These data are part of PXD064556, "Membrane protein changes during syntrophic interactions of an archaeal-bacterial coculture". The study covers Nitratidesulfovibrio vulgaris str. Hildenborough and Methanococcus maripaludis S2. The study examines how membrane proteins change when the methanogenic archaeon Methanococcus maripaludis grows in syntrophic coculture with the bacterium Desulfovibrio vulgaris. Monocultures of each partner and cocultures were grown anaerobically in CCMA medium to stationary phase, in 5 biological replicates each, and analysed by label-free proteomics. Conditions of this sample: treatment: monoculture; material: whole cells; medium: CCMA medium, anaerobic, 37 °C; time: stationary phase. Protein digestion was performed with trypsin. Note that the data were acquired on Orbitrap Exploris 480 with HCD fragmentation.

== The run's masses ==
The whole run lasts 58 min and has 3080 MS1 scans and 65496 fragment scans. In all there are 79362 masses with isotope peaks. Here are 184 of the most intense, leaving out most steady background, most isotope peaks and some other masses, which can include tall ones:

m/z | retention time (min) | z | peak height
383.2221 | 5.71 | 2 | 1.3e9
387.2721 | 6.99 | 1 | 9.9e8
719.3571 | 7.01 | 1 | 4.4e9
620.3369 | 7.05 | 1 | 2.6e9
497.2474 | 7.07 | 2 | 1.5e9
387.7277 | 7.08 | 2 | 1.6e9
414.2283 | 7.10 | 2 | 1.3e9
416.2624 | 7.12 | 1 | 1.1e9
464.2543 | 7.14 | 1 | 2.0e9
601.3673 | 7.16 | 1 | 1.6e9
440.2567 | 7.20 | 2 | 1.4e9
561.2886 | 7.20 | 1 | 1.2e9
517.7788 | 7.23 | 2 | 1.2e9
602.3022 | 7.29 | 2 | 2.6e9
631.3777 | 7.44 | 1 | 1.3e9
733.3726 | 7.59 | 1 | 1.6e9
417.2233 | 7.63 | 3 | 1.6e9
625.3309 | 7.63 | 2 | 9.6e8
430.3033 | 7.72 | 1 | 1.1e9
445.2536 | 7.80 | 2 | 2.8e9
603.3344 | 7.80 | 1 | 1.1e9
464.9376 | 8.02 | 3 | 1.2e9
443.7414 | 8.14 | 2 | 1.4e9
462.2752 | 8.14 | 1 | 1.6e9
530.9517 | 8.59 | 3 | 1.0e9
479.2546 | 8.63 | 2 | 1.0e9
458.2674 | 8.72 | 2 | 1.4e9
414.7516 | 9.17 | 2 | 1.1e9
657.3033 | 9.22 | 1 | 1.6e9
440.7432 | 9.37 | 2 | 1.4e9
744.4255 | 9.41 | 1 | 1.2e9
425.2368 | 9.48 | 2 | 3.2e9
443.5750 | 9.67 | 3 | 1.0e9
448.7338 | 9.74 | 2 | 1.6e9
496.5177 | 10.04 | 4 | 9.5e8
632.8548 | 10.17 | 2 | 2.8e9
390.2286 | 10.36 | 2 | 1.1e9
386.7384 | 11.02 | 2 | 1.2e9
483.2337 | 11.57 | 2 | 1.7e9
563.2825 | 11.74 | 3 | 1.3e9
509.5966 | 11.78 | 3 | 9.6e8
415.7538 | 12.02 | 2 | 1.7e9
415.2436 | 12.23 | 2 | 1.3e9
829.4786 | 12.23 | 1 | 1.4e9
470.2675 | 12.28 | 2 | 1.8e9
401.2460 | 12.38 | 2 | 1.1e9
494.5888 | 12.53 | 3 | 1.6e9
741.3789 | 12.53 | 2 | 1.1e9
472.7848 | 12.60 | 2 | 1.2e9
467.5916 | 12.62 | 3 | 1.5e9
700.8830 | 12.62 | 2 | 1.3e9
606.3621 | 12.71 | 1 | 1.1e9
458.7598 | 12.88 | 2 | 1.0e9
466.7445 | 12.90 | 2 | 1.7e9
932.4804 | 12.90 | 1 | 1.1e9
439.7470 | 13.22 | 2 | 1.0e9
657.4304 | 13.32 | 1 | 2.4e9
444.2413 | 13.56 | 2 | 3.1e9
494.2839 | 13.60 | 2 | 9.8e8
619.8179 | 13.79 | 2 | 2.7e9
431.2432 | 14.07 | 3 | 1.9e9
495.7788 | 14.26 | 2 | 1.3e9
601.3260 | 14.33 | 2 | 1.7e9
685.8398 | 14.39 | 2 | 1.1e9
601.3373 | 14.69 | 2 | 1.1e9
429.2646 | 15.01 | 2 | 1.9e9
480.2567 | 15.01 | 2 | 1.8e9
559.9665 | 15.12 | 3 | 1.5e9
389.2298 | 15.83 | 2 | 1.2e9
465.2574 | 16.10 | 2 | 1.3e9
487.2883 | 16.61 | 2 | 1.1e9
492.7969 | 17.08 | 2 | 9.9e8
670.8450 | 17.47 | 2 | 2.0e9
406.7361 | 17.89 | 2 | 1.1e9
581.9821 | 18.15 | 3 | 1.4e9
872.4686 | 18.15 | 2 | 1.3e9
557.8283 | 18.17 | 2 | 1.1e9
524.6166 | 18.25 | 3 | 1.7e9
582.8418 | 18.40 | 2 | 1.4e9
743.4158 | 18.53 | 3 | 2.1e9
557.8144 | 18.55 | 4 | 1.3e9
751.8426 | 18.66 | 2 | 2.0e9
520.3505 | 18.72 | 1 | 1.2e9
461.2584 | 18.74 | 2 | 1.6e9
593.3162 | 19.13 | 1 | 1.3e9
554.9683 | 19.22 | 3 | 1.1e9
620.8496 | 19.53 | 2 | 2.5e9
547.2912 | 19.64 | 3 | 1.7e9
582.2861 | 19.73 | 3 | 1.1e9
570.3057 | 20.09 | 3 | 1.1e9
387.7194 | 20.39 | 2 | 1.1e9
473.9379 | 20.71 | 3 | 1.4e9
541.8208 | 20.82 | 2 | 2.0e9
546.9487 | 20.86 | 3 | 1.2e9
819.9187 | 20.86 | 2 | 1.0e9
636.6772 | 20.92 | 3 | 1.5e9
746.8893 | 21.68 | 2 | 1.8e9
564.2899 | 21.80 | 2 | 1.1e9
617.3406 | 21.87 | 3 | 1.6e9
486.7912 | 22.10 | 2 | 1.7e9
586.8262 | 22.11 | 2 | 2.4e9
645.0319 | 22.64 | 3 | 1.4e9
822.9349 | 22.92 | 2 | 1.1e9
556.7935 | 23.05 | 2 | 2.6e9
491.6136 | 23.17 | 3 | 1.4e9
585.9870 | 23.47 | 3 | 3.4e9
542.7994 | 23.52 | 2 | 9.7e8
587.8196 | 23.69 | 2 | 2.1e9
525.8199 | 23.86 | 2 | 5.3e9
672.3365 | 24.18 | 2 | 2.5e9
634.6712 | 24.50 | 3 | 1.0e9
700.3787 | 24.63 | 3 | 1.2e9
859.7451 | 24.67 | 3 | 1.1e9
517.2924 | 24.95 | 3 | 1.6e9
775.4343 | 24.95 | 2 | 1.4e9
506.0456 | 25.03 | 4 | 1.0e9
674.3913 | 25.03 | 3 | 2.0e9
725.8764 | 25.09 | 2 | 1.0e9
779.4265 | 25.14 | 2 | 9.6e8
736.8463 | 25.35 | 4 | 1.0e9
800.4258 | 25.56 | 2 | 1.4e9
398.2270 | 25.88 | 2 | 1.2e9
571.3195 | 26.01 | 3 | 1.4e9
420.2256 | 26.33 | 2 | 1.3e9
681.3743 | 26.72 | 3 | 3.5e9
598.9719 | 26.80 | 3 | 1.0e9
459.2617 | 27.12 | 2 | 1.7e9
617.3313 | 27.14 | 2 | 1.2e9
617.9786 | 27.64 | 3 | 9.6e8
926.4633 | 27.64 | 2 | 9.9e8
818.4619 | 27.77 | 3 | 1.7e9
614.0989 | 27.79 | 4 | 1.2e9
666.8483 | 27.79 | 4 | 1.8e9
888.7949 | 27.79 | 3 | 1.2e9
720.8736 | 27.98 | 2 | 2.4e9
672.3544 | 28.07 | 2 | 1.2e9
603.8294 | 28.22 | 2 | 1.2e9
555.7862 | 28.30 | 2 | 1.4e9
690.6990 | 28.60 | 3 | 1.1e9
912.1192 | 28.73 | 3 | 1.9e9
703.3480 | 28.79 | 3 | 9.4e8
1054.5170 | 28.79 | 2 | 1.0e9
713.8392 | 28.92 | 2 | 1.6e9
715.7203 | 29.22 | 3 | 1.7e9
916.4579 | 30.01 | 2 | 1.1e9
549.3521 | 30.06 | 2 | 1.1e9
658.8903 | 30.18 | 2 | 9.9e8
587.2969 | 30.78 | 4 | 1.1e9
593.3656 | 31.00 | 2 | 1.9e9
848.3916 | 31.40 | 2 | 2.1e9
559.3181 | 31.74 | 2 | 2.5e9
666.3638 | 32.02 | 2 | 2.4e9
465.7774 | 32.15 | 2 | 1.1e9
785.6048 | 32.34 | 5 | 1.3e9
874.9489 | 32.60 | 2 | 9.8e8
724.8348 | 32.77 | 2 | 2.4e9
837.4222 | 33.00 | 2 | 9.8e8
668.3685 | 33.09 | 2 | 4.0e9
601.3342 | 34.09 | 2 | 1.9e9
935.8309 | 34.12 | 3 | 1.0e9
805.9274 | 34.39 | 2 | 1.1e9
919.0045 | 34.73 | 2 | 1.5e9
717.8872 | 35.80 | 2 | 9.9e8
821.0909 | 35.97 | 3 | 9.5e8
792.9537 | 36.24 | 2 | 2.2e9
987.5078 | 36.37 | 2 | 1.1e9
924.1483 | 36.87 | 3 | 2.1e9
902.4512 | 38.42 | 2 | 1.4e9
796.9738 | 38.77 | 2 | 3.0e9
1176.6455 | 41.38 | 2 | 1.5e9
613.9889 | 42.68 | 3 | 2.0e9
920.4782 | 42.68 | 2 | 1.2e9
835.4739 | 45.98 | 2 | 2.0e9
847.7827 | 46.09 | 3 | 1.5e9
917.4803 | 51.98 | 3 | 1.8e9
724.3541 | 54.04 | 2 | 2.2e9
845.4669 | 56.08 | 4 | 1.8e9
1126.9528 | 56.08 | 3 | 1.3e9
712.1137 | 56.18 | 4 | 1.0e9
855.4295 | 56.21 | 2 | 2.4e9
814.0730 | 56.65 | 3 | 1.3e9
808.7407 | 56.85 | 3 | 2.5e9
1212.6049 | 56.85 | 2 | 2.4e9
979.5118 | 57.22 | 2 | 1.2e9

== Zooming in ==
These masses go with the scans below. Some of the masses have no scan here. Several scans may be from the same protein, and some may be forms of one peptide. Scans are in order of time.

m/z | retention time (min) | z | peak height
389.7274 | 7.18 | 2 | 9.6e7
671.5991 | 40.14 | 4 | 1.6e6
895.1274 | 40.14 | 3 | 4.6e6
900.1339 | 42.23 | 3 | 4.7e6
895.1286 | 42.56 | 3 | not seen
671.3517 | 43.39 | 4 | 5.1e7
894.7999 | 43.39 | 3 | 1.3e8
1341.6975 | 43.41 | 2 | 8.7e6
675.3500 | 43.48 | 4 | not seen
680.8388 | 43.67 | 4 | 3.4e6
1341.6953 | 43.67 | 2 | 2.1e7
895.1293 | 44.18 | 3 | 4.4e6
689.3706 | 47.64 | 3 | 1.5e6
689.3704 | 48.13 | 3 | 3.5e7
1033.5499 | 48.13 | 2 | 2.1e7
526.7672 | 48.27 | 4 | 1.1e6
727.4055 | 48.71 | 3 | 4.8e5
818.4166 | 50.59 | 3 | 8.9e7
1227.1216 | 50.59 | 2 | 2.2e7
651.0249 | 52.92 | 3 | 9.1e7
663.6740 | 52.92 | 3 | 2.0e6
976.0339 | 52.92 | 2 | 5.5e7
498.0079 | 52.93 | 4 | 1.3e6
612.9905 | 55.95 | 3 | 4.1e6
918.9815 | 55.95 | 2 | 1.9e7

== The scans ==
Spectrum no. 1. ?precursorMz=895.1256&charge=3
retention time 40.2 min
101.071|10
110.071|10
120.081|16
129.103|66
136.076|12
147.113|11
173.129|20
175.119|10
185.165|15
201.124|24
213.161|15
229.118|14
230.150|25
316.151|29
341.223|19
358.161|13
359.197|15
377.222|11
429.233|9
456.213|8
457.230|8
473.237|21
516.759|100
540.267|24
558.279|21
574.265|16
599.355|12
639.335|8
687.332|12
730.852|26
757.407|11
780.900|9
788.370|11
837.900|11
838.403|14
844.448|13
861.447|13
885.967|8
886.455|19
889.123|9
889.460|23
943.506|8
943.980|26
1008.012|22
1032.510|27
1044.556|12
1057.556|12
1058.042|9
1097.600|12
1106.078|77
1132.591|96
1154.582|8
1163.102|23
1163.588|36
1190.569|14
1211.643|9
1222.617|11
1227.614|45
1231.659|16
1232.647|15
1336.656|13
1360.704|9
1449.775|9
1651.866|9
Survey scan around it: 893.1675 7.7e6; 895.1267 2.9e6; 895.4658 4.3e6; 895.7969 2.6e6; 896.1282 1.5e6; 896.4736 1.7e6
Ion assignments:
175.119 → y_1 +R
1032.510 → y_9
516.759 → y_9++
574.265 → y_10++ +N(+0.98)
730.852 → y_13++ +ALE
788.370 → y_14++ +D
837.900 → y_15++ +V
943.980 → y_17++ +VL
1008.012 → y_18++ +Q
1057.556 → y_19++ +V
1106.078 → y_20++ +P
1163.102 → y_21++ +N
1227.614 → y_22++ +E
230.150 → b_2 +TK
359.197 → b_3 +E
473.237 → b_4 +N
1651.866 → b_15
1154.582 → y_21-NH3++
456.213 → b_4-NH3
639.335 → b_12-NH3++
861.447 → b_16-NH3++
889.123 → precursor-H2O+++
889.460 → precursor-NH3+++
185.165 → internal VL-CO
213.161 → internal VL
358.161 → internal LEN(+0.98)
101.071 → imm Q
838.403 → y_15++ isotope
Best match: TKENPVQVLVDALEN(+0.98)SGPREETTR
Reliability: 0.99

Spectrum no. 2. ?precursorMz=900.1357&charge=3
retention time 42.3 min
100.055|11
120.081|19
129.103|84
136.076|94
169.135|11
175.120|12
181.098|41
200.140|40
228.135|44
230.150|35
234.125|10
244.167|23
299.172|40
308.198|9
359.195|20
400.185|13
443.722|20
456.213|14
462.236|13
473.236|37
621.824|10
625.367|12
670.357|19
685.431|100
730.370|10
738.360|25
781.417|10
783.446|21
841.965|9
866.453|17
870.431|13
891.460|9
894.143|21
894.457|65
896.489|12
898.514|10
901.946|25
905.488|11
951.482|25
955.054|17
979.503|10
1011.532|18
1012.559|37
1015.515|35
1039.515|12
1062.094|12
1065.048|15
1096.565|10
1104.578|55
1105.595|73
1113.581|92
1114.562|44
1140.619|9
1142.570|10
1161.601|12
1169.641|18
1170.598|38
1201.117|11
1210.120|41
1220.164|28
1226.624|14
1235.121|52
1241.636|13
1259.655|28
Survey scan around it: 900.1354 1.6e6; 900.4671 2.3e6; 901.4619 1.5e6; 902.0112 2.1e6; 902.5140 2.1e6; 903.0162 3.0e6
Ion assignments:
175.120 → y_1 +R
738.360 → y_13++
901.946 → y_16++ +LVD
951.482 → y_17++ +V
1015.515 → y_18++ +Q
1065.048 → y_19++ +V
1113.581 → y_20++ +P
1170.598 → y_21++ +N
1235.121 → y_22++ +E
866.453 → y_23+++ +K
230.150 → b_2 +TK
359.195 → b_3 +E
473.236 → b_4 +N
896.489 → b_8
1161.601 → b_21++
443.722 → y_7-H2O++
1104.578 → y_20-H2O++
456.213 → b_4-NH3
894.457 → precursor-NH3+++
Best match: TKENPVQVLVDALENSGP(+15.99)REETTR
Reliability: 0.30
Not ruled out: another sequence or form 0.70

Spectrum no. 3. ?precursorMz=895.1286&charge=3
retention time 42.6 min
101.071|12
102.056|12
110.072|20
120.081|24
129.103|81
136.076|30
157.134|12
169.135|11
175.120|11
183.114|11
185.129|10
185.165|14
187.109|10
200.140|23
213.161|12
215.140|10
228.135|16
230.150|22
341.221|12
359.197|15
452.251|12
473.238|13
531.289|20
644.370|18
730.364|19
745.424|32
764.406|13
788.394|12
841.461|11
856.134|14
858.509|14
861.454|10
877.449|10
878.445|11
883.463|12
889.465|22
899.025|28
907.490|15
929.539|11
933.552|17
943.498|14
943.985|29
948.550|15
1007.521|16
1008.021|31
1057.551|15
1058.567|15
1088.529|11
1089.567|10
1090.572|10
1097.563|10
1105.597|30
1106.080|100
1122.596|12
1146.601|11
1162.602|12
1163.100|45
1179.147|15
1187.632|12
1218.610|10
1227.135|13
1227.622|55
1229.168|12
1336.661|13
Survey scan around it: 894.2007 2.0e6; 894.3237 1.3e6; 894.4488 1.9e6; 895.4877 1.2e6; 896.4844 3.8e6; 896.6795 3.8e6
Same precursor as scan 1, but 2 min later. A modification may sit on another residue here, which would move the fragments between the two sites. The peaks in common include that scan's b_3, b_4, y_1, y_18++, y_19++, y_20++, y_21++ and y_22++.
Ion assignments:
175.120 → y_1 +R
730.364 → y_13++
943.498 → y_17++
1008.021 → y_18++ +Q(+0.98)
1057.551 → y_19++ +V
1106.080 → y_20++ +P
1163.100 → y_21++ +N
1227.622 → y_22++ +E
230.150 → b_2 +TK
359.197 → b_3 +E
473.238 → b_4 +N
1089.567 → b_20++
1097.563 → y_20-NH3++
1218.610 → y_22-H2O++
861.454 → b_16-NH3++
889.465 → b_17-H2O++
102.056 → imm E
Best match: TKENPVQ(+0.98)VLVDALENSGPREETTR
Reliability: 0.75
Not ruled out: TKENPVQVLVDALEN(+0.98)SGPREETTR 0.05; another sequence or form 0.20

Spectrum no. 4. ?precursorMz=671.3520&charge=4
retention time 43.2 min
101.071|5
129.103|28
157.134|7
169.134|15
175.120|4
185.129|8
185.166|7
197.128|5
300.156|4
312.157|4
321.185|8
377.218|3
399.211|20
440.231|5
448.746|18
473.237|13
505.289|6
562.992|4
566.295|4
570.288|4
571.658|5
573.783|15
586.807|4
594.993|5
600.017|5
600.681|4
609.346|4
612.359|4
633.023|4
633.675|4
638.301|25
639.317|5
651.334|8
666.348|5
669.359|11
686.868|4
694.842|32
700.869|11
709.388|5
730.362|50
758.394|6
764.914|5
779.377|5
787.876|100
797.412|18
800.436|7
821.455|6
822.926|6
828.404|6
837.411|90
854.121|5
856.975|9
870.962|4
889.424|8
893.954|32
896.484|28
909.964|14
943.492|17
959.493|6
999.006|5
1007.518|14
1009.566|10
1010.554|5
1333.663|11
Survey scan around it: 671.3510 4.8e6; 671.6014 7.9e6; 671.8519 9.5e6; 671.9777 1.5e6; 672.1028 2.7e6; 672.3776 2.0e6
Against scan 1, the neutral mass is about 0.98 Da lighter. Shared peaks include scan 1's b_4 and y_1. Moved by the same mass, divided by the ion's charge: that scan's y_10++ to 573.783, y_13++ to 730.362, y_14++ to 787.876, y_15++ to 837.411, y_17++ to 943.492.
Ion assignments:
175.120 → y_1 +R
377.218 → y_3 +TT
573.783 → y_10++
638.301 → y_11++ +E
694.842 → y_12++ +L
730.362 → y_13++ +A
787.876 → y_14++ +D
837.411 → y_15++ +V
893.954 → y_16++ +L
943.492 → y_17++ +V
1007.518 → y_18++ +Q
473.237 → b_4
570.288 → b_5 +P
669.359 → b_6 +V
797.412 → b_7 +Q
399.211 → b_7++
896.484 → b_8 +V
448.746 → b_8++
1009.566 → b_9 +L
505.289 → b_9++
828.404 → y_15-H2O++
999.006 → y_18-NH3++
440.231 → b_8-NH3++
157.134 → internal AL-CO
169.134 → internal PV-CO
185.129 → internal AL
197.128 → internal PV
300.156 → internal DAL
101.071 → imm Q
Best match: TKENPVQVLVDALENSGPREETTR
Reliability: 0.99

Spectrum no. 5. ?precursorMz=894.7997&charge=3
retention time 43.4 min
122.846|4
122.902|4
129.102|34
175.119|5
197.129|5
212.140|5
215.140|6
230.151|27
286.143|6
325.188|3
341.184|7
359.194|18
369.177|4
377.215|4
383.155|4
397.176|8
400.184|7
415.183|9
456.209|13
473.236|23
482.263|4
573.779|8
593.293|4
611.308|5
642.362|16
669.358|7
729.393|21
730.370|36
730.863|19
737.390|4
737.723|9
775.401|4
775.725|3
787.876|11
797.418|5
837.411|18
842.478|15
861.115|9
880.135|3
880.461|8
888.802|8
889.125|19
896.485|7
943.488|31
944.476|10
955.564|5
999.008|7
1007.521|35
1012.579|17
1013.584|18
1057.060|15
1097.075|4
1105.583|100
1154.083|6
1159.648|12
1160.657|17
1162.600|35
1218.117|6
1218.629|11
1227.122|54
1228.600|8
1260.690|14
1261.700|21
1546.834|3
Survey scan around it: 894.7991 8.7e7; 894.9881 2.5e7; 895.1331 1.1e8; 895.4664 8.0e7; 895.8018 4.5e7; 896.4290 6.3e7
The same neutral mass as scan 4, at another charge and at about the same time. The peaks in common include that scan's y_1, y_3, y_10++, y_13++, y_14++, y_15++, y_17++ and y_18++.
Ion assignments:
175.119 → y_1 +R
377.215 → y_3 +TT
573.779 → y_10++
730.370 → y_13++ +ALE
787.876 → y_14++ +D
837.411 → y_15++ +V
943.488 → y_17++ +VL
1007.521 → y_18++ +Q
1057.060 → y_19++ +V
1105.583 → y_20++ +P
1162.600 → y_21++ +N
775.401 → y_21+++
1227.122 → y_22++ +E
861.115 → y_23+++ +K
230.151 → b_2 +TK
359.194 → b_3 +E
473.236 → b_4 +N
669.358 → b_6 +PV
797.418 → b_7 +Q
896.485 → b_8 +V
999.008 → y_18-NH3++
1154.083 → y_21-NH3++
1218.117 → y_22-H2O++
212.140 → b_2-H2O
341.184 → b_3-H2O
456.209 → b_4-NH3
888.802 → precursor-H2O+++
889.125 → precursor-NH3+++
197.129 → internal PV
286.143 → internal VDA
325.188 → internal PVQ
1218.629 → y_22-H2O++ isotope
Best match: TKENPVQVLVDALENSGPREETTR
Reliability: 0.99
Likely also present: EIGDITFGLLSPEQIR, charge 2, m/z 894.49; its peaks: b_4 415.183, y_5 642.362, y_6 729.393, y_7 842.478, y_8 955.564, y_9 1012.579, y_10 1159.648, y_11 1260.690

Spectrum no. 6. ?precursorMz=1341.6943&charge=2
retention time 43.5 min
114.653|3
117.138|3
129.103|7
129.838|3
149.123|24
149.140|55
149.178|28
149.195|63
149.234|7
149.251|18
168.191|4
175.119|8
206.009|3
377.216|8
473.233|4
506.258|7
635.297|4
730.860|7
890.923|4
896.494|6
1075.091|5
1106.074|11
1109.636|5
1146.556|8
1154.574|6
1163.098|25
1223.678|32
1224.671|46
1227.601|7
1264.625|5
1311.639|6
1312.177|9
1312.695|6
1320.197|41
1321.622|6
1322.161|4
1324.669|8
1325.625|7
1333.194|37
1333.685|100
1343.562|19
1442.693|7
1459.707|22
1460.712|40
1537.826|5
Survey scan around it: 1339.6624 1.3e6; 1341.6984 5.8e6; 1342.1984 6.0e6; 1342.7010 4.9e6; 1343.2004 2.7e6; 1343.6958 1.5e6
Same neutral mass as scan 5, at another charge and at about the same time. The peaks in common include scan 5's b_4, b_8, y_1 and y_3.
Ion assignments:
175.119 → y_1 +R
377.216 → y_3 +TT
506.258 → y_4 +E
635.297 → y_5 +E
1146.556 → y_10
1459.707 → y_13 +ALE
473.233 → b_4
896.494 → b_8
1223.678 → b_11 +LVD
1442.693 → y_13-NH3
1333.194 → precursor-NH3++
1224.671 → b_11 isotope
1333.685 → precursor-NH3++ isotope
Best match: TKENPVQVLVDALENSGPREETTR
Reliability: 0.90

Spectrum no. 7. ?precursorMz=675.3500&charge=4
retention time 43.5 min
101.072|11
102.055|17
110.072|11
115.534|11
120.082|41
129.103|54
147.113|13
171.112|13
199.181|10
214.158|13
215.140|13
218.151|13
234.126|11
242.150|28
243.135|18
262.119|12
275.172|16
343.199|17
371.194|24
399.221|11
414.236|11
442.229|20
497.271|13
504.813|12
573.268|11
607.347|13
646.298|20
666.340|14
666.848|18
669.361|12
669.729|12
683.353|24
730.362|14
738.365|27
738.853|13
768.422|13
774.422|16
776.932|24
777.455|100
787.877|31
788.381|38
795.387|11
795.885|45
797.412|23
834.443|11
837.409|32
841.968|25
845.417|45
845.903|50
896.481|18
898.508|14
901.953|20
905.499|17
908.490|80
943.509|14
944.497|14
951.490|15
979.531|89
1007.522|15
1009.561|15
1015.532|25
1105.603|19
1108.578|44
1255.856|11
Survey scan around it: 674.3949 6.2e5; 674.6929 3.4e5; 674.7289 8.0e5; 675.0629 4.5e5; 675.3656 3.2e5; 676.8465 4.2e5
Ion assignments:
646.298 → y_11++
738.365 → y_13++ +AL
795.885 → y_14++ +D
845.417 → y_15++ +V
901.953 → y_16++ +L
951.490 → y_17++ +V
1015.532 → y_18++ +Q
669.361 → b_6
797.412 → b_7 +Q
399.221 → b_7++
896.481 → b_8 +V
1009.561 → b_9 +L
573.268 → y_10-NH3++
101.072 → imm Q
102.055 → imm E
Best match: TKENPVQVLVDALENSGP(+15.99)REETTR
Reliability: 0.30
Not ruled out: another sequence or form 0.70

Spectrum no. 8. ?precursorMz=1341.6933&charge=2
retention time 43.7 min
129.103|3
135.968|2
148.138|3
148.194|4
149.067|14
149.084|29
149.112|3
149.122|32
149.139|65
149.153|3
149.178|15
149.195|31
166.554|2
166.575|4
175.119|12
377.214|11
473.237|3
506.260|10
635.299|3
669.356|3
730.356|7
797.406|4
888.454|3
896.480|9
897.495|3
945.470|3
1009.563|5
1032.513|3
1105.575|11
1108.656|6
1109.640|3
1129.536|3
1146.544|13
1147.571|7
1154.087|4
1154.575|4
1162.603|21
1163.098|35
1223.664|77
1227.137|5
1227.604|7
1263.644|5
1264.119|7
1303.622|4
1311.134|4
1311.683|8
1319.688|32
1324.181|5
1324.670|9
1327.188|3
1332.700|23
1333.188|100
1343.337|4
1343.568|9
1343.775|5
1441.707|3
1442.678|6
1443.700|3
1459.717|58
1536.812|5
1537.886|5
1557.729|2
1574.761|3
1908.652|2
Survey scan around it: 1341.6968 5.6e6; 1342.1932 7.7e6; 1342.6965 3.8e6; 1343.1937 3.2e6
Same precursor as scan 6 and at about the same time. Shared peaks include that scan's b_8, b_11, y_1, y_3, y_4, y_5, y_10 and y_13.
Ion assignments:
175.119 → y_1 +R
377.214 → y_3 +TT
506.260 → y_4 +E
635.299 → y_5 +E
888.454 → y_7 +PR
945.470 → y_8 +G
1032.513 → y_9 +S
1146.544 → y_10 +N
1459.717 → y_13 +ALE
730.356 → y_13++
1574.761 → y_14 +D
1105.575 → y_20++
1162.603 → y_21++ +N
1227.137 → y_22++ +E
473.237 → b_4
669.356 → b_6 +PV
797.406 → b_7 +Q
896.480 → b_8 +V
1009.563 → b_9 +L
1108.656 → b_10 +V
1223.664 → b_11 +D
1536.812 → b_14 +ALE
1129.536 → y_10-NH3
1441.707 → y_13-H2O
1442.678 → y_13-NH3
1557.729 → y_14-NH3
1154.087 → y_21-NH3++
1332.700 → precursor-H2O++
1333.188 → precursor-NH3++
1163.098 → y_21++ isotope
Best match: TKENPVQVLVDALENSGPREETTR
Reliability: 0.99

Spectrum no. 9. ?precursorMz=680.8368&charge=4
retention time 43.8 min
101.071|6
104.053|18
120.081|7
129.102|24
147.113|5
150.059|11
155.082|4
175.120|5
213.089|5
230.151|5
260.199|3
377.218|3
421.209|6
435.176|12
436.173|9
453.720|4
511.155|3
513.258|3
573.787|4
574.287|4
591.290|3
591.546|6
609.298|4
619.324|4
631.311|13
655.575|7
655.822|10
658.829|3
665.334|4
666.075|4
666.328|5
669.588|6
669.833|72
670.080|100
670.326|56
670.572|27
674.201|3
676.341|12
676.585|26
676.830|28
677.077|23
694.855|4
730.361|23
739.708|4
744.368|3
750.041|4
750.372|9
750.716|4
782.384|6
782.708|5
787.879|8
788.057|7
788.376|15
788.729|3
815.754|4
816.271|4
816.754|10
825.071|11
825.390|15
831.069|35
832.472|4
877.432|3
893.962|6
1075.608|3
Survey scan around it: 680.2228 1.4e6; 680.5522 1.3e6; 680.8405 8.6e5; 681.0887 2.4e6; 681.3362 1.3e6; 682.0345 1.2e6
Ion assignments: no ion series assigned
Best match: no reliable match

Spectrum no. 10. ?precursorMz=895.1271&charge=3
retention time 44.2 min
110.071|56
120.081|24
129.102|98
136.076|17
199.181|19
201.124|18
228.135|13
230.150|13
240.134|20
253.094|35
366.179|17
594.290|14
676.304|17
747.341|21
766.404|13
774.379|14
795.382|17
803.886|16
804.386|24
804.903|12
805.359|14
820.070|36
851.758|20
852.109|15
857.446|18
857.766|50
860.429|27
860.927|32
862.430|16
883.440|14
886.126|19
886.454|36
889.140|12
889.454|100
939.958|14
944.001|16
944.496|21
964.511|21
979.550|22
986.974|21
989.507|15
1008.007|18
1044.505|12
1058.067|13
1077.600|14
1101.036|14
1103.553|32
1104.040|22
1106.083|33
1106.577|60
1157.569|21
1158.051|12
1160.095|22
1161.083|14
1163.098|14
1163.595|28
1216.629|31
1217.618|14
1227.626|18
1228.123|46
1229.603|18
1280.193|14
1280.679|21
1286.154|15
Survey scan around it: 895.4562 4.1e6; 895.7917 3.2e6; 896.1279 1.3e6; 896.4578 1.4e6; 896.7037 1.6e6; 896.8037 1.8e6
Ion assignments:
944.001 → y_17++
1008.007 → y_18++ +Q
1106.083 → y_20++ +PV
1163.098 → y_21++ +N
1227.626 → y_22++ +E
230.150 → b_2 +TK
774.379 → y_6-NH3
860.927 → b_16-H2O++
889.140 → precursor-H2O+++
889.454 → precursor-NH3+++
944.496 → y_17++ isotope
1106.577 → y_20++ isotope
1163.595 → y_21++ isotope
1228.123 → y_22++ isotope
Best match: TKENPVQVLVDALEN(+0.98)SGPREETTR
Reliability: 0.40
Not ruled out: TKENPVQ(+0.98)VLVDALENSGPREETTR 0.10; another sequence or form 0.50

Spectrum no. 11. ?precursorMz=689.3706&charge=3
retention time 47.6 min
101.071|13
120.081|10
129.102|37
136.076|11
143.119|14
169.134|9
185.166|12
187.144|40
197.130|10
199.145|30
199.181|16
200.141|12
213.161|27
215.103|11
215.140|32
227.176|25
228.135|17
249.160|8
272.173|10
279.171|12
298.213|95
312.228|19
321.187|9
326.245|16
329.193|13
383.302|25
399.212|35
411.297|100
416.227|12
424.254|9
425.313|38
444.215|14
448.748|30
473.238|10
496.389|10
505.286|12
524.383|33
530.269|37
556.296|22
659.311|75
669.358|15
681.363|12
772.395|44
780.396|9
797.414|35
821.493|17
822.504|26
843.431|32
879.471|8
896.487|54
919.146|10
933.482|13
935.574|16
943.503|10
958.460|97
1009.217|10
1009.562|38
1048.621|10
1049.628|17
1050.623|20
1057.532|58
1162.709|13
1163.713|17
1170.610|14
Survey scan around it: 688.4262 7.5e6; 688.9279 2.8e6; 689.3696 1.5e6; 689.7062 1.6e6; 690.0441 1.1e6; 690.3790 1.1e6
Against scan 8, the neutral mass is about 616.28 Da lighter. Recurring here: scan 8's b_4, b_6, b_7, b_8 and b_9. Moved by the same mass: scan 8's y_7 to 272.173 (y_2 here), y_8 to 329.193 (y_3 here), y_9 to 416.227 (y_4 here), y_10 to 530.269 (y_5 here), y_13 to 843.431 (y_8 here).
Ion assignments:
272.173 → y_2 +PR
329.193 → y_3 +G
416.227 → y_4 +S
530.269 → y_5 +N
659.311 → y_6 +E
772.395 → y_7 +L
843.431 → y_8 +A
958.460 → y_9 +D
1057.532 → y_10 +V
1170.610 → y_11 +L
473.238 → b_4
669.358 → b_6 +PV
797.414 → b_7 +Q
399.212 → b_7++
896.487 → b_8 +V
448.748 → b_8++
1009.562 → b_9 +L
505.286 → b_9++
780.396 → b_7-NH3
879.471 → b_8-NH3
169.134 → internal PV-CO
185.166 → internal VL-CO
197.130 → internal PV
200.141 → internal VQ-CO
213.161 → internal VL
215.103 → internal VD
228.135 → internal VQ
312.228 → internal VLV
424.254 → internal PVQV
101.071 → imm Q
Best match: TKENPVQVLVDALENSGPR
Reliability: 0.98

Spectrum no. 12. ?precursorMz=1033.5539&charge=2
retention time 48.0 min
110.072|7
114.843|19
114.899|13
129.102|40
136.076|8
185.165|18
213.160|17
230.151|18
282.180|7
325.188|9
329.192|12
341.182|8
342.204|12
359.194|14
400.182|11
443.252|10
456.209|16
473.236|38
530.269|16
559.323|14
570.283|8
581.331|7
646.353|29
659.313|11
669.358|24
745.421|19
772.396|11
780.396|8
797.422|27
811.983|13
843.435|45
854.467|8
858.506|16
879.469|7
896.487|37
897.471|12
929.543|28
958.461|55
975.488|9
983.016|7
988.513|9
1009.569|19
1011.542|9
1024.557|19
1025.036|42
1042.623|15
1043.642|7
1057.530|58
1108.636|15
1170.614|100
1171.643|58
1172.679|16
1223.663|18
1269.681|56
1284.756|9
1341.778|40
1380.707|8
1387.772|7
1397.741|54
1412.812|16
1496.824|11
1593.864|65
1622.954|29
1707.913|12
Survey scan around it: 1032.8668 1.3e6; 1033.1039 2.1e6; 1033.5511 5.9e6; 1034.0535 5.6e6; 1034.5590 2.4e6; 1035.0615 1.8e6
Same neutral mass as scan 11, at another charge and at about the same time. Recurring here: scan 11's y_3, y_5, y_6, y_7, y_8, y_9, y_10 and y_11.
Ion assignments:
329.192 → y_3 +GPR
530.269 → y_5 +NS
659.313 → y_6 +E
772.396 → y_7 +L
843.435 → y_8 +A
958.461 → y_9 +D
1057.530 → y_10 +V
1170.614 → y_11 +L
1269.681 → y_12 +V
1397.741 → y_13 +Q
1593.864 → y_15 +PV
1707.913 → y_16 +N
230.151 → b_2 +TK
359.194 → b_3 +E
473.236 → b_4 +N
669.358 → b_6 +PV
797.422 → b_7 +Q
896.487 → b_8 +V
1009.569 → b_9 +L
1108.636 → b_10 +V
1223.663 → b_11 +D
1380.707 → y_13-NH3
341.182 → b_3-H2O
456.209 → b_4-NH3
780.396 → b_7-NH3
1025.036 → precursor-NH3++
325.188 → internal PVQ
Best match: TKENPVQVLVDALENSGPR
Reliability: 0.99
Likely also present: IVETPLAGIEIAIVSPSLSR, charge 2, m/z 1033.10; its peaks: b_2 213.160, b_3 342.204, b_4 443.252, y_5 559.323, y_6 646.353, y_7 745.421, y_8 858.506, y_9 929.543, y_10 1042.623, y_12 1284.756, y_13 1341.778, y_14 1412.812, y_16 1622.954

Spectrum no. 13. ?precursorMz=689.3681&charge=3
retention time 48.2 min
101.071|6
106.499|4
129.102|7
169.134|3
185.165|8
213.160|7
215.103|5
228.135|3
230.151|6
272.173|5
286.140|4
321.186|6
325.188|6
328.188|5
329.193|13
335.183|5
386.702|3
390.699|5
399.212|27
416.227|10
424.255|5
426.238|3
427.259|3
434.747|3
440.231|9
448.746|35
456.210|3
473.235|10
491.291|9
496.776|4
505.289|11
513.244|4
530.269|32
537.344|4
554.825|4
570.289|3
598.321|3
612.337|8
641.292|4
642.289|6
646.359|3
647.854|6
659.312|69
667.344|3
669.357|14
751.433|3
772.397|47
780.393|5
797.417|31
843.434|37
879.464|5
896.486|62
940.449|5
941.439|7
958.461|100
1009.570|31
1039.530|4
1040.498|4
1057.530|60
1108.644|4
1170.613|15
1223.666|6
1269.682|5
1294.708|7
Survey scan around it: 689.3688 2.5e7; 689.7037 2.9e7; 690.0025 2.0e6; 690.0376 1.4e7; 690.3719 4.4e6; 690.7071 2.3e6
Same precursor as scan 11. Shared peaks include that scan's y_4, y_5, y_6, y_7, y_8, y_9, y_10 and y_11.
Ion assignments:
272.173 → y_2 +PR
329.193 → y_3 +G
416.227 → y_4 +S
530.269 → y_5 +N
659.312 → y_6 +E
772.397 → y_7 +L
386.702 → y_7++
843.434 → y_8 +A
958.461 → y_9 +D
1057.530 → y_10 +V
1170.613 → y_11 +L
1269.682 → y_12 +V
230.151 → b_2 +TK
473.235 → b_4 +EN
570.289 → b_5 +P
669.357 → b_6 +V
335.183 → b_6++
797.417 → b_7 +Q
399.212 → b_7++
896.486 → b_8 +V
448.746 → b_8++
1009.570 → b_9 +L
505.289 → b_9++
1108.644 → b_10 +V
554.825 → b_10++
1223.666 → b_11 +D
612.337 → b_11++
1294.708 → b_12 +A
647.854 → b_12++
513.244 → y_5-NH3
642.289 → y_6-NH3
940.449 → y_9-H2O
941.439 → y_9-NH3
1040.498 → y_10-NH3
456.210 → b_4-NH3
780.393 → b_7-NH3
390.699 → b_7-NH3++
879.464 → b_8-NH3
440.231 → b_8-NH3++
496.776 → b_9-NH3++
185.165 → internal VL-CO
213.160 → internal VL
215.103 → internal VD
228.135 → internal VQ
286.140 → internal VDA
325.188 → internal PVQ
328.188 → internal LVD
424.255 → internal PVQV
427.259 → internal VLVD
537.344 → internal PVQVL
101.071 → imm Q
Best match: TKENPVQVLVDALENSGPR
Reliability: 0.98

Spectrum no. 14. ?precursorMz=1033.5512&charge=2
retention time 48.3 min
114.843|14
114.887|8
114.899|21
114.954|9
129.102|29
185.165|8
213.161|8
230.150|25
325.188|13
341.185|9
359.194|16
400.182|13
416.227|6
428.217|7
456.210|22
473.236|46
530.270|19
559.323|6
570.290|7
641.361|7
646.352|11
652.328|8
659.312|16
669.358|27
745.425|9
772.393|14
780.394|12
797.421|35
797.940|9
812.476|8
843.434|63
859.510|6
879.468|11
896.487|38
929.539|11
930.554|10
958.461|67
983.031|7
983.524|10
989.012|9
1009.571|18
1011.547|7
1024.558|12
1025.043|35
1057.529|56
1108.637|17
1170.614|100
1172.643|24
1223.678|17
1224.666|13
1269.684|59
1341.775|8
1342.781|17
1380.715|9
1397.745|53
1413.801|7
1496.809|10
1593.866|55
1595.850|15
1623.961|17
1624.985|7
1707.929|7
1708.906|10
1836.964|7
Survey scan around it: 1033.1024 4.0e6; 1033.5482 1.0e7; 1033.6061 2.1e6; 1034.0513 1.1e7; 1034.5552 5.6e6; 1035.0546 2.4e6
The same neutral mass as scan 11, at another charge. Recurring here: that scan's y_4, y_5, y_6, y_7, y_8, y_9, y_10 and y_11.
Ion assignments:
416.227 → y_4
530.270 → y_5 +N
659.312 → y_6 +E
772.393 → y_7 +L
843.434 → y_8 +A
958.461 → y_9 +D
1057.529 → y_10 +V
1170.614 → y_11 +L
1269.684 → y_12 +V
1397.745 → y_13 +Q
1496.809 → y_14 +V
1593.866 → y_15 +P
1836.964 → y_17 +EN
983.031 → y_18++ +K
230.150 → b_2 +TK
359.194 → b_3 +E
473.236 → b_4 +N
570.290 → b_5 +P
669.358 → b_6 +V
797.421 → b_7 +Q
896.487 → b_8 +V
1009.571 → b_9 +L
1108.637 → b_10 +V
1223.678 → b_11 +D
1380.715 → y_13-NH3
341.185 → b_3-H2O
456.210 → b_4-NH3
652.328 → b_6-NH3
780.394 → b_7-NH3
879.468 → b_8-NH3
641.361 → a_6
1025.043 → precursor-NH3++
325.188 → internal PVQ
428.217 → internal ALEN
Best match: TKENPVQVLVDALENSGPR
Reliability: 0.99
Likely also present: IVETPLAGIEIAIVSPSLSR, charge 2, m/z 1033.10; its peaks: b_2 213.161, y_5 559.323, y_6 646.352, y_7 745.425, y_9 929.539, y_13 1341.775

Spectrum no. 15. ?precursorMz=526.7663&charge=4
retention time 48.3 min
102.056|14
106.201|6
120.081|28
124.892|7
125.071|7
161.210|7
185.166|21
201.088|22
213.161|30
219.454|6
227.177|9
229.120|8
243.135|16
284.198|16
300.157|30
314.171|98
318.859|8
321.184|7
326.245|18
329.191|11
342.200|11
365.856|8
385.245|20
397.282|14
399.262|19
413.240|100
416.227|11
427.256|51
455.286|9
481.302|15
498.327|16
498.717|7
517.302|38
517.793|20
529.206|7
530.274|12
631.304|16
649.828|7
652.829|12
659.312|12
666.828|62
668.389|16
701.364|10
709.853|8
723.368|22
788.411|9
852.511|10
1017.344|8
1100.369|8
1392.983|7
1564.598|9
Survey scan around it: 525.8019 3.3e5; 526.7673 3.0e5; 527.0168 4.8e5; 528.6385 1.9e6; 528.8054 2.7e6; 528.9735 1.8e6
Ion assignments:
329.191 → y_3 +GPR
416.227 → y_4 +S
530.274 → y_5 +N
659.312 → y_6 +E
631.304 → b_11++
666.828 → b_12++ +A
723.368 → b_13++ +L
102.056 → imm E
Best match: TKENPVQVLVDALENSGPR + a calcium ion in place of two protons (+37.947 Da) (site open)
Reliability: 0.40
Not ruled out: another sequence or form 0.60

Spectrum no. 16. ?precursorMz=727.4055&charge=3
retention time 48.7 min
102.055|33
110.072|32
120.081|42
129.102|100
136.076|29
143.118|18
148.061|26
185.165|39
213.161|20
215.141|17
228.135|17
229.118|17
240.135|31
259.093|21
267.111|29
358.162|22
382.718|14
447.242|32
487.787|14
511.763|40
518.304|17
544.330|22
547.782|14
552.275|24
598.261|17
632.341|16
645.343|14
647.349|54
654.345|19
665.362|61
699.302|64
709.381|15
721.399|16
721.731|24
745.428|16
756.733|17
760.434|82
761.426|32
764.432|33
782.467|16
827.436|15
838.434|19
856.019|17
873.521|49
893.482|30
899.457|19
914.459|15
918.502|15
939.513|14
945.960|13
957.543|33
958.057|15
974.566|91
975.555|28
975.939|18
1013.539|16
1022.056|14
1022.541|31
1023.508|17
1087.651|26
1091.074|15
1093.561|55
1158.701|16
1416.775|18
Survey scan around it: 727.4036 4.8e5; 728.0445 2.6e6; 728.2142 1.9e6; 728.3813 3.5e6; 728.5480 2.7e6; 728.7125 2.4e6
Ion assignments:
518.304 → y_4
647.349 → y_5 +E
760.434 → y_6 +I
873.521 → y_7 +I
974.566 → y_8 +T
487.787 → y_8++
1087.651 → y_9 +L
544.330 → y_9++
1158.701 → y_10 +A
1416.775 → y_12 +EE
957.543 → y_17++
1022.056 → y_18++ +E
267.111 → b_2 +HE
552.275 → b_5 +TLA
665.362 → b_6 +I
764.432 → b_7 +V
382.718 → b_7++
893.482 → b_8 +E
447.242 → b_8++
511.763 → b_9++ +E
1093.561 → b_10 +A
654.345 → b_12++ +LT
129.102 → y_1-H2O
645.343 → b_12-H2O++
721.399 → precursor-H2O+++
721.731 → precursor-NH3+++
185.165 → internal IV-CO
213.161 → internal IV
215.141 → internal TL
229.118 → internal VE
259.093 → internal EE
358.162 → internal VEE
102.055 → imm E
110.072 → imm H
Best match: HETLAIVEEALTIIENRTK
Reliability: 0.99

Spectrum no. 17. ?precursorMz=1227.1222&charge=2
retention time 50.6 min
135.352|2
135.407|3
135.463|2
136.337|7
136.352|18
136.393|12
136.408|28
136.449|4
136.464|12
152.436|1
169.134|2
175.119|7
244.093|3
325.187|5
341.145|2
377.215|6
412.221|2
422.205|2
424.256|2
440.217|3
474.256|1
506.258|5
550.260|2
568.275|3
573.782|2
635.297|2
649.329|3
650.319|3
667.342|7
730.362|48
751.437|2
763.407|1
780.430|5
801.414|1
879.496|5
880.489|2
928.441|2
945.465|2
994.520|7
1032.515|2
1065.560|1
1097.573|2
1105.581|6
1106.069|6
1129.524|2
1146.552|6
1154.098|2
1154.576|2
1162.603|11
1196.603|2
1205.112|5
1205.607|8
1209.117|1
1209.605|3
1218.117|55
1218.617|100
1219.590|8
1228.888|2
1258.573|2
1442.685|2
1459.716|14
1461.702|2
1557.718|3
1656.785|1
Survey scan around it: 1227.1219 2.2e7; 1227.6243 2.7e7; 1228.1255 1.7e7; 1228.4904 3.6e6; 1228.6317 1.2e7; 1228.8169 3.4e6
Against scan 8, the neutral mass is about 229.14 Da lighter. The peaks in common include that scan's y_4, y_5, y_9, y_10, y_13, y_13++, y_20++ and y_21++. Shifted by that mass: scan 8's b_4 to 244.093 (b_2 here), b_6 to 440.217 (b_4 here), b_7 to 568.275 (b_5 here), b_8 to 667.342 (b_6 here), b_9 to 780.430 (b_7 here).
Ion assignments:
175.119 → y_1 +R
377.215 → y_3 +TT
506.258 → y_4 +E
635.297 → y_5 +E
1032.515 → y_9
1146.552 → y_10 +N
1459.716 → y_13 +ALE
730.362 → y_13++
1105.581 → y_20++
1162.603 → y_21++ +N
244.093 → b_2 +EN
341.145 → b_3 +P
440.217 → b_4 +V
568.275 → b_5 +Q
667.342 → b_6 +V
780.430 → b_7 +L
879.496 → b_8 +V
994.520 → b_9 +D
1065.560 → b_10 +A
928.441 → y_8-NH3
1129.524 → y_10-NH3
1258.573 → y_11-NH3
1442.685 → y_13-NH3
1557.718 → y_14-NH3
1656.785 → y_15-NH3
422.205 → b_4-H2O
550.260 → b_5-H2O
649.329 → b_6-H2O
650.319 → b_6-NH3
763.407 → b_7-NH3
412.221 → a_4
1218.117 → precursor-H2O++
1218.617 → precursor-NH3++
325.187 → internal PVQ
424.256 → internal PVQV
Best match: ENPVQVLVDALENSGPREETTR
Reliability: 0.99

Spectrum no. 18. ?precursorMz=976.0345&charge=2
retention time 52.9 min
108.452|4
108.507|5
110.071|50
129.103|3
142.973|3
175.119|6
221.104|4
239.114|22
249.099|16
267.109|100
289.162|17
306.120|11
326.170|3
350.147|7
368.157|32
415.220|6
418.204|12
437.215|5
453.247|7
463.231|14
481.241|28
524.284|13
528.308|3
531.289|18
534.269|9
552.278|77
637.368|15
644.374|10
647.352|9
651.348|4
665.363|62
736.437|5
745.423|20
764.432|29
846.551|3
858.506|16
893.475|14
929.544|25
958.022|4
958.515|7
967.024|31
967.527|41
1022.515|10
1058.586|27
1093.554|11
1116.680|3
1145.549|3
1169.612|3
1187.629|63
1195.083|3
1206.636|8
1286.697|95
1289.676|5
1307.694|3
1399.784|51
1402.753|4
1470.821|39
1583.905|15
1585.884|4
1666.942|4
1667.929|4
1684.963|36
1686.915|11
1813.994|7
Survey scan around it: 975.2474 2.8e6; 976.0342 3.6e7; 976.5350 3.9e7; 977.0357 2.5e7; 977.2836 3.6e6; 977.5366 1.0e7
Against scan 16, this peptide measures about 229.14 Da lighter. Recurring here: scan 16's b_2, b_5, b_6, b_7, b_8 and b_10. Moved by the same mass: that scan's y_4 to 289.162 (y_2 here), y_5 to 418.204 (y_3 here), y_6 to 531.289 (y_4 here), y_7 to 644.374 (y_5 here), y_8 to 745.423 (y_6 here).
Ion assignments:
175.119 → y_1 +R
289.162 → y_2 +N
418.204 → y_3 +E
531.289 → y_4 +I
644.374 → y_5 +I
745.423 → y_6 +T
858.506 → y_7 +L
929.544 → y_8 +A
1058.586 → y_9 +E
1187.629 → y_10 +E
1286.697 → y_11 +V
1399.784 → y_12 +I
1470.821 → y_13 +A
1583.905 → y_14 +L
1684.963 → y_15 +T
1813.994 → y_16 +E
267.109 → b_2 +HE
368.157 → b_3 +T
481.241 → b_4 +L
552.278 → b_5 +A
665.363 → b_6 +I
764.432 → b_7 +V
893.475 → b_8 +E
1022.515 → b_9 +E
1093.554 → b_10 +A
1206.636 → b_11 +L
1307.694 → b_12 +T
1169.612 → y_10-H2O
1666.942 → y_15-H2O
1667.929 → y_15-NH3
249.099 → b_2-H2O
350.147 → b_3-H2O
463.231 → b_4-H2O
534.269 → b_5-H2O
647.352 → b_6-H2O
1289.676 → b_12-H2O
1402.753 → b_13-H2O
239.114 → a_2
453.247 → a_4
524.284 → a_5
637.368 → a_6
736.437 → a_7
967.024 → precursor-H2O++
415.220 → internal ETLA
110.071 → imm H
967.527 → precursor-H2O++ isotope
Best match: HETLAIVEEALTIIENR
Reliability: 0.99

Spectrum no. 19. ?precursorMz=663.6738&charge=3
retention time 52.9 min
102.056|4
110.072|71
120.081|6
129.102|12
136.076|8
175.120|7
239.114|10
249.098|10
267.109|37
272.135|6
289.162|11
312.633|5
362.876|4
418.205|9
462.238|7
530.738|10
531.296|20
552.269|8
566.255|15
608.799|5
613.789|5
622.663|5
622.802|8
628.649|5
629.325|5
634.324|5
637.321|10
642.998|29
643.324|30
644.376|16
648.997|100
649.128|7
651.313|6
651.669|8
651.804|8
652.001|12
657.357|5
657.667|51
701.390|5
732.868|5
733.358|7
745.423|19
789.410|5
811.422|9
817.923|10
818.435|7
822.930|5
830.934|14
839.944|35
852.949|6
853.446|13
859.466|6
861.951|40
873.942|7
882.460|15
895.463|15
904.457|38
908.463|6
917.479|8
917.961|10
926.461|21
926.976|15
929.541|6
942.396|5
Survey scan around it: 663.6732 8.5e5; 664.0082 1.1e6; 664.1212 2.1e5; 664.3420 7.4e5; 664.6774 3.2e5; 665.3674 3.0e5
Relative to scan 18, this peptide measures about 37.95 Da heavier. Recurring here: scan 18's b_5, y_1, y_2, y_3, y_4, y_5, y_6 and y_8.
Ion assignments:
175.120 → y_1 +R
289.162 → y_2 +N
418.205 → y_3 +E
531.296 → y_4 +I
644.376 → y_5 +I
745.423 → y_6 +T
929.541 → y_8 +AL
811.422 → y_14++
861.951 → y_15++ +T
926.461 → y_16++ +E
267.109 → b_2 +HE
552.269 → b_5 +TLA
530.738 → b_9++
566.255 → b_10++ +A
622.802 → b_11++ +L
272.135 → y_2-NH3
852.949 → y_15-H2O++
853.446 → y_15-NH3++
917.479 → y_16-H2O++
917.961 → y_16-NH3++
249.098 → b_2-H2O
613.789 → b_11-H2O++
239.114 → a_2
657.667 → precursor-H2O+++
102.056 → imm E
110.072 → imm H
Best match: HETLAIVEEALTIIENR plus a calcium ion in place of two protons (+37.947 Da), site not determined
Reliability: 0.90

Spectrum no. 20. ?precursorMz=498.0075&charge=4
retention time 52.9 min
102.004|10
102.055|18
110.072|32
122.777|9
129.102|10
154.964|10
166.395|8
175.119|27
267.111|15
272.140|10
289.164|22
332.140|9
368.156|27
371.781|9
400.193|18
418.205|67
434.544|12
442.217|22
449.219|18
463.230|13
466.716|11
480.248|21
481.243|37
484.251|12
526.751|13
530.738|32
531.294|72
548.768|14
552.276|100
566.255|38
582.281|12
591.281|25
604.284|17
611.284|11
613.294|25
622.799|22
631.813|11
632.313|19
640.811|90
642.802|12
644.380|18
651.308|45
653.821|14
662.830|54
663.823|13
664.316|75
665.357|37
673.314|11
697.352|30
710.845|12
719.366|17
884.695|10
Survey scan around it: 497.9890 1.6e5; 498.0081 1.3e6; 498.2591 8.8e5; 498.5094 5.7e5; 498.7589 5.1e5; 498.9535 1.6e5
Same neutral mass as scan 19, in a different charge state and at about the same time. A modification may sit on another residue here, which would move the fragments between the two sites. Shared peaks include scan 19's b_9++, b_10++, b_11++, y_1, y_2, y_3, y_4 and y_5.
Ion assignments:
175.119 → y_1 +R
289.164 → y_2 +N
418.205 → y_3 +E
531.294 → y_4 +I
644.380 → y_5 +I
548.768 → y_9++
613.294 → y_10++ +E
662.830 → y_11++ +V
719.366 → y_12++ +I
267.111 → b_2 +HE
368.156 → b_3 +T
481.243 → b_4 +L
552.276 → b_5 +A
665.357 → b_6 +I
530.738 → b_9++ +VEE(+37.95)
566.255 → b_10++ +A
622.799 → b_11++ +L
673.314 → b_12++ +T
272.140 → y_2-NH3
400.193 → y_3-H2O
604.284 → y_10-H2O++
653.821 → y_11-H2O++
710.845 → y_12-NH3++
463.230 → b_4-H2O
664.316 → b_12-H2O++
102.055 → imm E
110.072 → imm H
Best match: HETLAIVEEALTIIENR, carrying a calcium ion in place of two protons (+37.947 Da) at an undetermined site
Reliability: 0.90

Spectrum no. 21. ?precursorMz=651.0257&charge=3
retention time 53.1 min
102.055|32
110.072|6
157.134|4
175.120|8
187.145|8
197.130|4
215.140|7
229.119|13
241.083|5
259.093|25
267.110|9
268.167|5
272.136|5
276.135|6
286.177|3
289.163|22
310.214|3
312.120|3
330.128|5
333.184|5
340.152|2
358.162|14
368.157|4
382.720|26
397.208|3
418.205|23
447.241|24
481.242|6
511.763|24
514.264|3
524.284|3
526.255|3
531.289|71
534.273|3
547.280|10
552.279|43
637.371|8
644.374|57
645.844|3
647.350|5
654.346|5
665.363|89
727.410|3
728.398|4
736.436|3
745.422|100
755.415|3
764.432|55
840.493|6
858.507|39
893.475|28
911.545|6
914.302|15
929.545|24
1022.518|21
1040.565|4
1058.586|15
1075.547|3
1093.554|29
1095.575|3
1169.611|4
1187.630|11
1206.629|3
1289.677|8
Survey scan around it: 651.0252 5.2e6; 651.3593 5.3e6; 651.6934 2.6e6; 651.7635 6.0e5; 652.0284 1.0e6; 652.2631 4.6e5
Same neutral mass as scan 18, at another charge and at about the same time. Recurring here: that scan's y_3, y_4, y_5, y_6, y_7, y_8, y_9 and y_10.
Ion assignments:
175.120 → y_1 +R
289.163 → y_2 +N
418.205 → y_3 +E
531.289 → y_4 +I
644.374 → y_5 +I
745.422 → y_6 +T
858.507 → y_7 +L
929.545 → y_8 +A
1058.586 → y_9 +E
1187.630 → y_10 +E
267.110 → b_2 +HE
368.157 → b_3 +T
481.242 → b_4 +L
552.279 → b_5 +A
665.363 → b_6 +I
333.184 → b_6++
764.432 → b_7 +V
382.720 → b_7++
893.475 → b_8 +E
447.241 → b_8++
1022.518 → b_9 +E
511.763 → b_9++
1093.554 → b_10 +A
547.280 → b_10++
1206.629 → b_11 +L
654.346 → b_12++ +T
272.136 → y_2-NH3
514.264 → y_4-NH3
727.410 → y_6-H2O
728.398 → y_6-NH3
840.493 → y_7-H2O
1169.611 → y_10-H2O
534.273 → b_5-H2O
647.350 → b_6-H2O
1075.547 → b_10-H2O
1289.677 → b_12-H2O
524.284 → a_5
637.371 → a_6
736.436 → a_7
187.145 → internal TL-CO
197.130 → internal TL-H2O
215.140 → internal TL
229.119 → internal VE
241.083 → internal EE-H2O
259.093 → internal EE
268.167 → internal TLA-H2O
286.177 → internal TLA
312.120 → internal EEA-H2O
330.128 → internal EEA
340.152 → internal VEE-H2O
358.162 → internal VEE
102.055 → imm E
110.072 → imm H
Best match: HETLAIVEEALTIIENR
Reliability: 0.99

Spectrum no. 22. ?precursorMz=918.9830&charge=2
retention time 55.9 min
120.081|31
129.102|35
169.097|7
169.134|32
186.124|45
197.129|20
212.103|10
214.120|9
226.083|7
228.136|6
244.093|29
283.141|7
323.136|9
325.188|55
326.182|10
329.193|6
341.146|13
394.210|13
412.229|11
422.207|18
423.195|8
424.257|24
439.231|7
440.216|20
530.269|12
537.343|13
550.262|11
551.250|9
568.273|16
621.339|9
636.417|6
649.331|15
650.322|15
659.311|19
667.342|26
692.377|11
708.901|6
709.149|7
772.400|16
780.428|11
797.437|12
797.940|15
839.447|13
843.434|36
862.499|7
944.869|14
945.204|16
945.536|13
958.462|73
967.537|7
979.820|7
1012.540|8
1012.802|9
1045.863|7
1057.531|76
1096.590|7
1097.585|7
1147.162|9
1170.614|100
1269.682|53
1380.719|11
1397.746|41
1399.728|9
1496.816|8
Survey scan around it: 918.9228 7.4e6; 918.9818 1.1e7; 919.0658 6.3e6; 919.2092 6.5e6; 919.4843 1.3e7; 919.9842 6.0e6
Relative to scan 13, this peptide measures about 229.13 Da lighter. Shared peaks include scan 13's y_5, y_6, y_7, y_8, y_9, y_10, y_11 and y_12. Shifted by that mass: that scan's b_6 to 440.216 (b_4 here), b_7 to 568.273 (b_5 here), b_8 to 667.342 (b_6 here), b_9 to 780.428 (b_7 here).
Ion assignments:
329.193 → y_3 +GPR
530.269 → y_5 +NS
659.311 → y_6 +E
772.400 → y_7 +L
843.434 → y_8 +A
958.462 → y_9 +D
1057.531 → y_10 +V
1170.614 → y_11 +L
1269.682 → y_12 +V
1397.746 → y_13 +Q
1496.816 → y_14 +V
797.437 → y_15++ +P
244.093 → b_2 +EN
341.146 → b_3 +P
440.216 → b_4 +V
568.273 → b_5 +Q
667.342 → b_6 +V
780.428 → b_7 +L
1380.719 → y_13-NH3
226.083 → b_2-H2O
323.136 → b_3-H2O
422.207 → b_4-H2O
550.262 → b_5-H2O
551.250 → b_5-NH3
649.331 → b_6-H2O
650.322 → b_6-NH3
169.134 → internal PV-CO
197.129 → internal PV
212.103 → internal NP
228.136 → internal VQ
325.188 → internal PVQ
424.257 → internal PVQV
439.231 → internal NPVQ
537.343 → internal PVQVL
797.940 → y_15++ isotope
Best match: ENPVQVLVDALENSGPR
Reliability: 0.99

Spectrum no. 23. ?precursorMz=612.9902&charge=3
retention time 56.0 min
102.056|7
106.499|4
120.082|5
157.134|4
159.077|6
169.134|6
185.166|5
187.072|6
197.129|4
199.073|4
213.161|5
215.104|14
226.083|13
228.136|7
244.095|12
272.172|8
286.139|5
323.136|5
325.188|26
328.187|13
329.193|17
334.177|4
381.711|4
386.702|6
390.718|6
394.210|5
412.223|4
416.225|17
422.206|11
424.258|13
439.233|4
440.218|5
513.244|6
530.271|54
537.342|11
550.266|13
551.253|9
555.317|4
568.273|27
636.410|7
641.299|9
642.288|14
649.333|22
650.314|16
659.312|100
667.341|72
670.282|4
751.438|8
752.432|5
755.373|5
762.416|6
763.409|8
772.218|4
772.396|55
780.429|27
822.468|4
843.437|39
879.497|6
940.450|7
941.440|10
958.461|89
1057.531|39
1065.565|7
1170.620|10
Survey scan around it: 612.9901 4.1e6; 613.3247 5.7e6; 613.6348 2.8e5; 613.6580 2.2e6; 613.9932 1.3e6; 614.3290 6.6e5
Same neutral mass as scan 22, at another charge and at about the same time. Recurring here: that scan's y_3, y_5, y_6, y_7, y_8, y_9, y_10 and y_11.
Ion assignments:
272.172 → y_2 +PR
329.193 → y_3 +G
416.225 → y_4 +S
530.271 → y_5 +N
659.312 → y_6 +E
772.396 → y_7 +L
386.702 → y_7++
843.437 → y_8 +A
958.461 → y_9 +D
1057.531 → y_10 +V
1170.620 → y_11 +L
244.095 → b_2 +EN
440.218 → b_4 +PV
568.273 → b_5 +Q
667.341 → b_6 +V
780.429 → b_7 +L
879.497 → b_8 +V
1065.565 → b_10 +DA
513.244 → y_5-NH3
641.299 → y_6-H2O
642.288 → y_6-NH3
755.373 → y_7-NH3
940.450 → y_9-H2O
941.440 → y_9-NH3
226.083 → b_2-H2O
323.136 → b_3-H2O
422.206 → b_4-H2O
550.266 → b_5-H2O
551.253 → b_5-NH3
649.333 → b_6-H2O
650.314 → b_6-NH3
762.416 → b_7-H2O
763.409 → b_7-NH3
102.056 → a_1
412.223 → a_4
752.432 → a_7
159.077 → internal DA-CO
169.134 → internal PV-CO
185.166 → internal VL-CO
187.072 → internal DA
197.129 → internal PV
213.161 → internal VL
215.104 → internal VD
228.136 → internal VQ
286.139 → internal VDA
325.188 → internal PVQ
328.187 → internal LVD
424.258 → internal PVQV
439.233 → internal NPVQ
537.342 → internal PVQVL
636.410 → internal PVQVLV
Best match: ENPVQVLVDALENSGPR
Reliability: 0.99

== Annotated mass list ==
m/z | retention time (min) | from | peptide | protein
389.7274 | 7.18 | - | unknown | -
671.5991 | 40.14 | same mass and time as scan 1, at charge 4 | TKENPVQVLVDALEN(+0.98)SGPREETTR | rps7
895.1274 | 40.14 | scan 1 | TKENPVQVLVDALEN(+0.98)SGPREETTR | rps7
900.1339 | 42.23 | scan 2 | TKENPVQVLVDALENSGP(+15.99)REETTR (only a guess) | rps7, if the peptide is right
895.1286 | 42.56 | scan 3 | TKENPVQ(+0.98)VLVDALENSGPREETTR (uncertain) | rps7, if the peptide is right
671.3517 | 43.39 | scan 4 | TKENPVQVLVDALENSGPREETTR | rps7
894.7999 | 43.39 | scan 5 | TKENPVQVLVDALENSGPREETTR | rps7
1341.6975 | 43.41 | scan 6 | TKENPVQVLVDALENSGPREETTR | rps7
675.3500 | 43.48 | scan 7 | TKENPVQVLVDALENSGP(+15.99)REETTR (only a guess) | rps7, if the peptide is right
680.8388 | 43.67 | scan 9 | unknown | -
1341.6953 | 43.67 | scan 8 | TKENPVQVLVDALENSGPREETTR | rps7
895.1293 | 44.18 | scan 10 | TKENPVQVLVDALEN(+0.98)SGPREETTR (only a guess) | rps7, if the peptide is right
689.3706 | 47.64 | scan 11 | TKENPVQVLVDALENSGPR | rps7
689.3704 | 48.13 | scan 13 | TKENPVQVLVDALENSGPR | rps7
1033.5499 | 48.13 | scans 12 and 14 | TKENPVQVLVDALENSGPR | rps7
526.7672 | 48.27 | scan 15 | TKENPVQVLVDALENSGPR with a calcium ion in place of two protons (+37.947 Da); the site is not settled (only a guess) | rps7, if the peptide is right
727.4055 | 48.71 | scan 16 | HETLAIVEEALTIIENRTK | rps7
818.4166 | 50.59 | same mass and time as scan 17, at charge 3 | ENPVQVLVDALENSGPREETTR | rps7
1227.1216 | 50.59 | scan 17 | ENPVQVLVDALENSGPREETTR | rps7
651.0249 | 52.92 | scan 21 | HETLAIVEEALTIIENR | rps7
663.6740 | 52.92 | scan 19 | HETLAIVEEALTIIENR with a calcium ion in place of two protons (+37.947 Da); the site is not settled | rps7
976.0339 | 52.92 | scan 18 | HETLAIVEEALTIIENR | rps7
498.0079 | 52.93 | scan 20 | HETLAIVEEALTIIENR + a calcium ion in place of two protons (+37.947 Da) (site open) | rps7
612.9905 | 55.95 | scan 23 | ENPVQVLVDALENSGPR | rps7
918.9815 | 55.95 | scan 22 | ENPVQVLVDALENSGPR | rps7

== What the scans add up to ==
- Scans 1, 4, 5, 6, 8, 11, 12, 13, 14, 16, 17, 18, 19, 20, 21, 22 and 23: 6 peptides of Small ribosomal subunit protein uS7 (rps7, Q6LXI3). These scans cover residues 70-110 of its 188 residues. Scans 2, 3, 7, 10 and 15 may belong here too.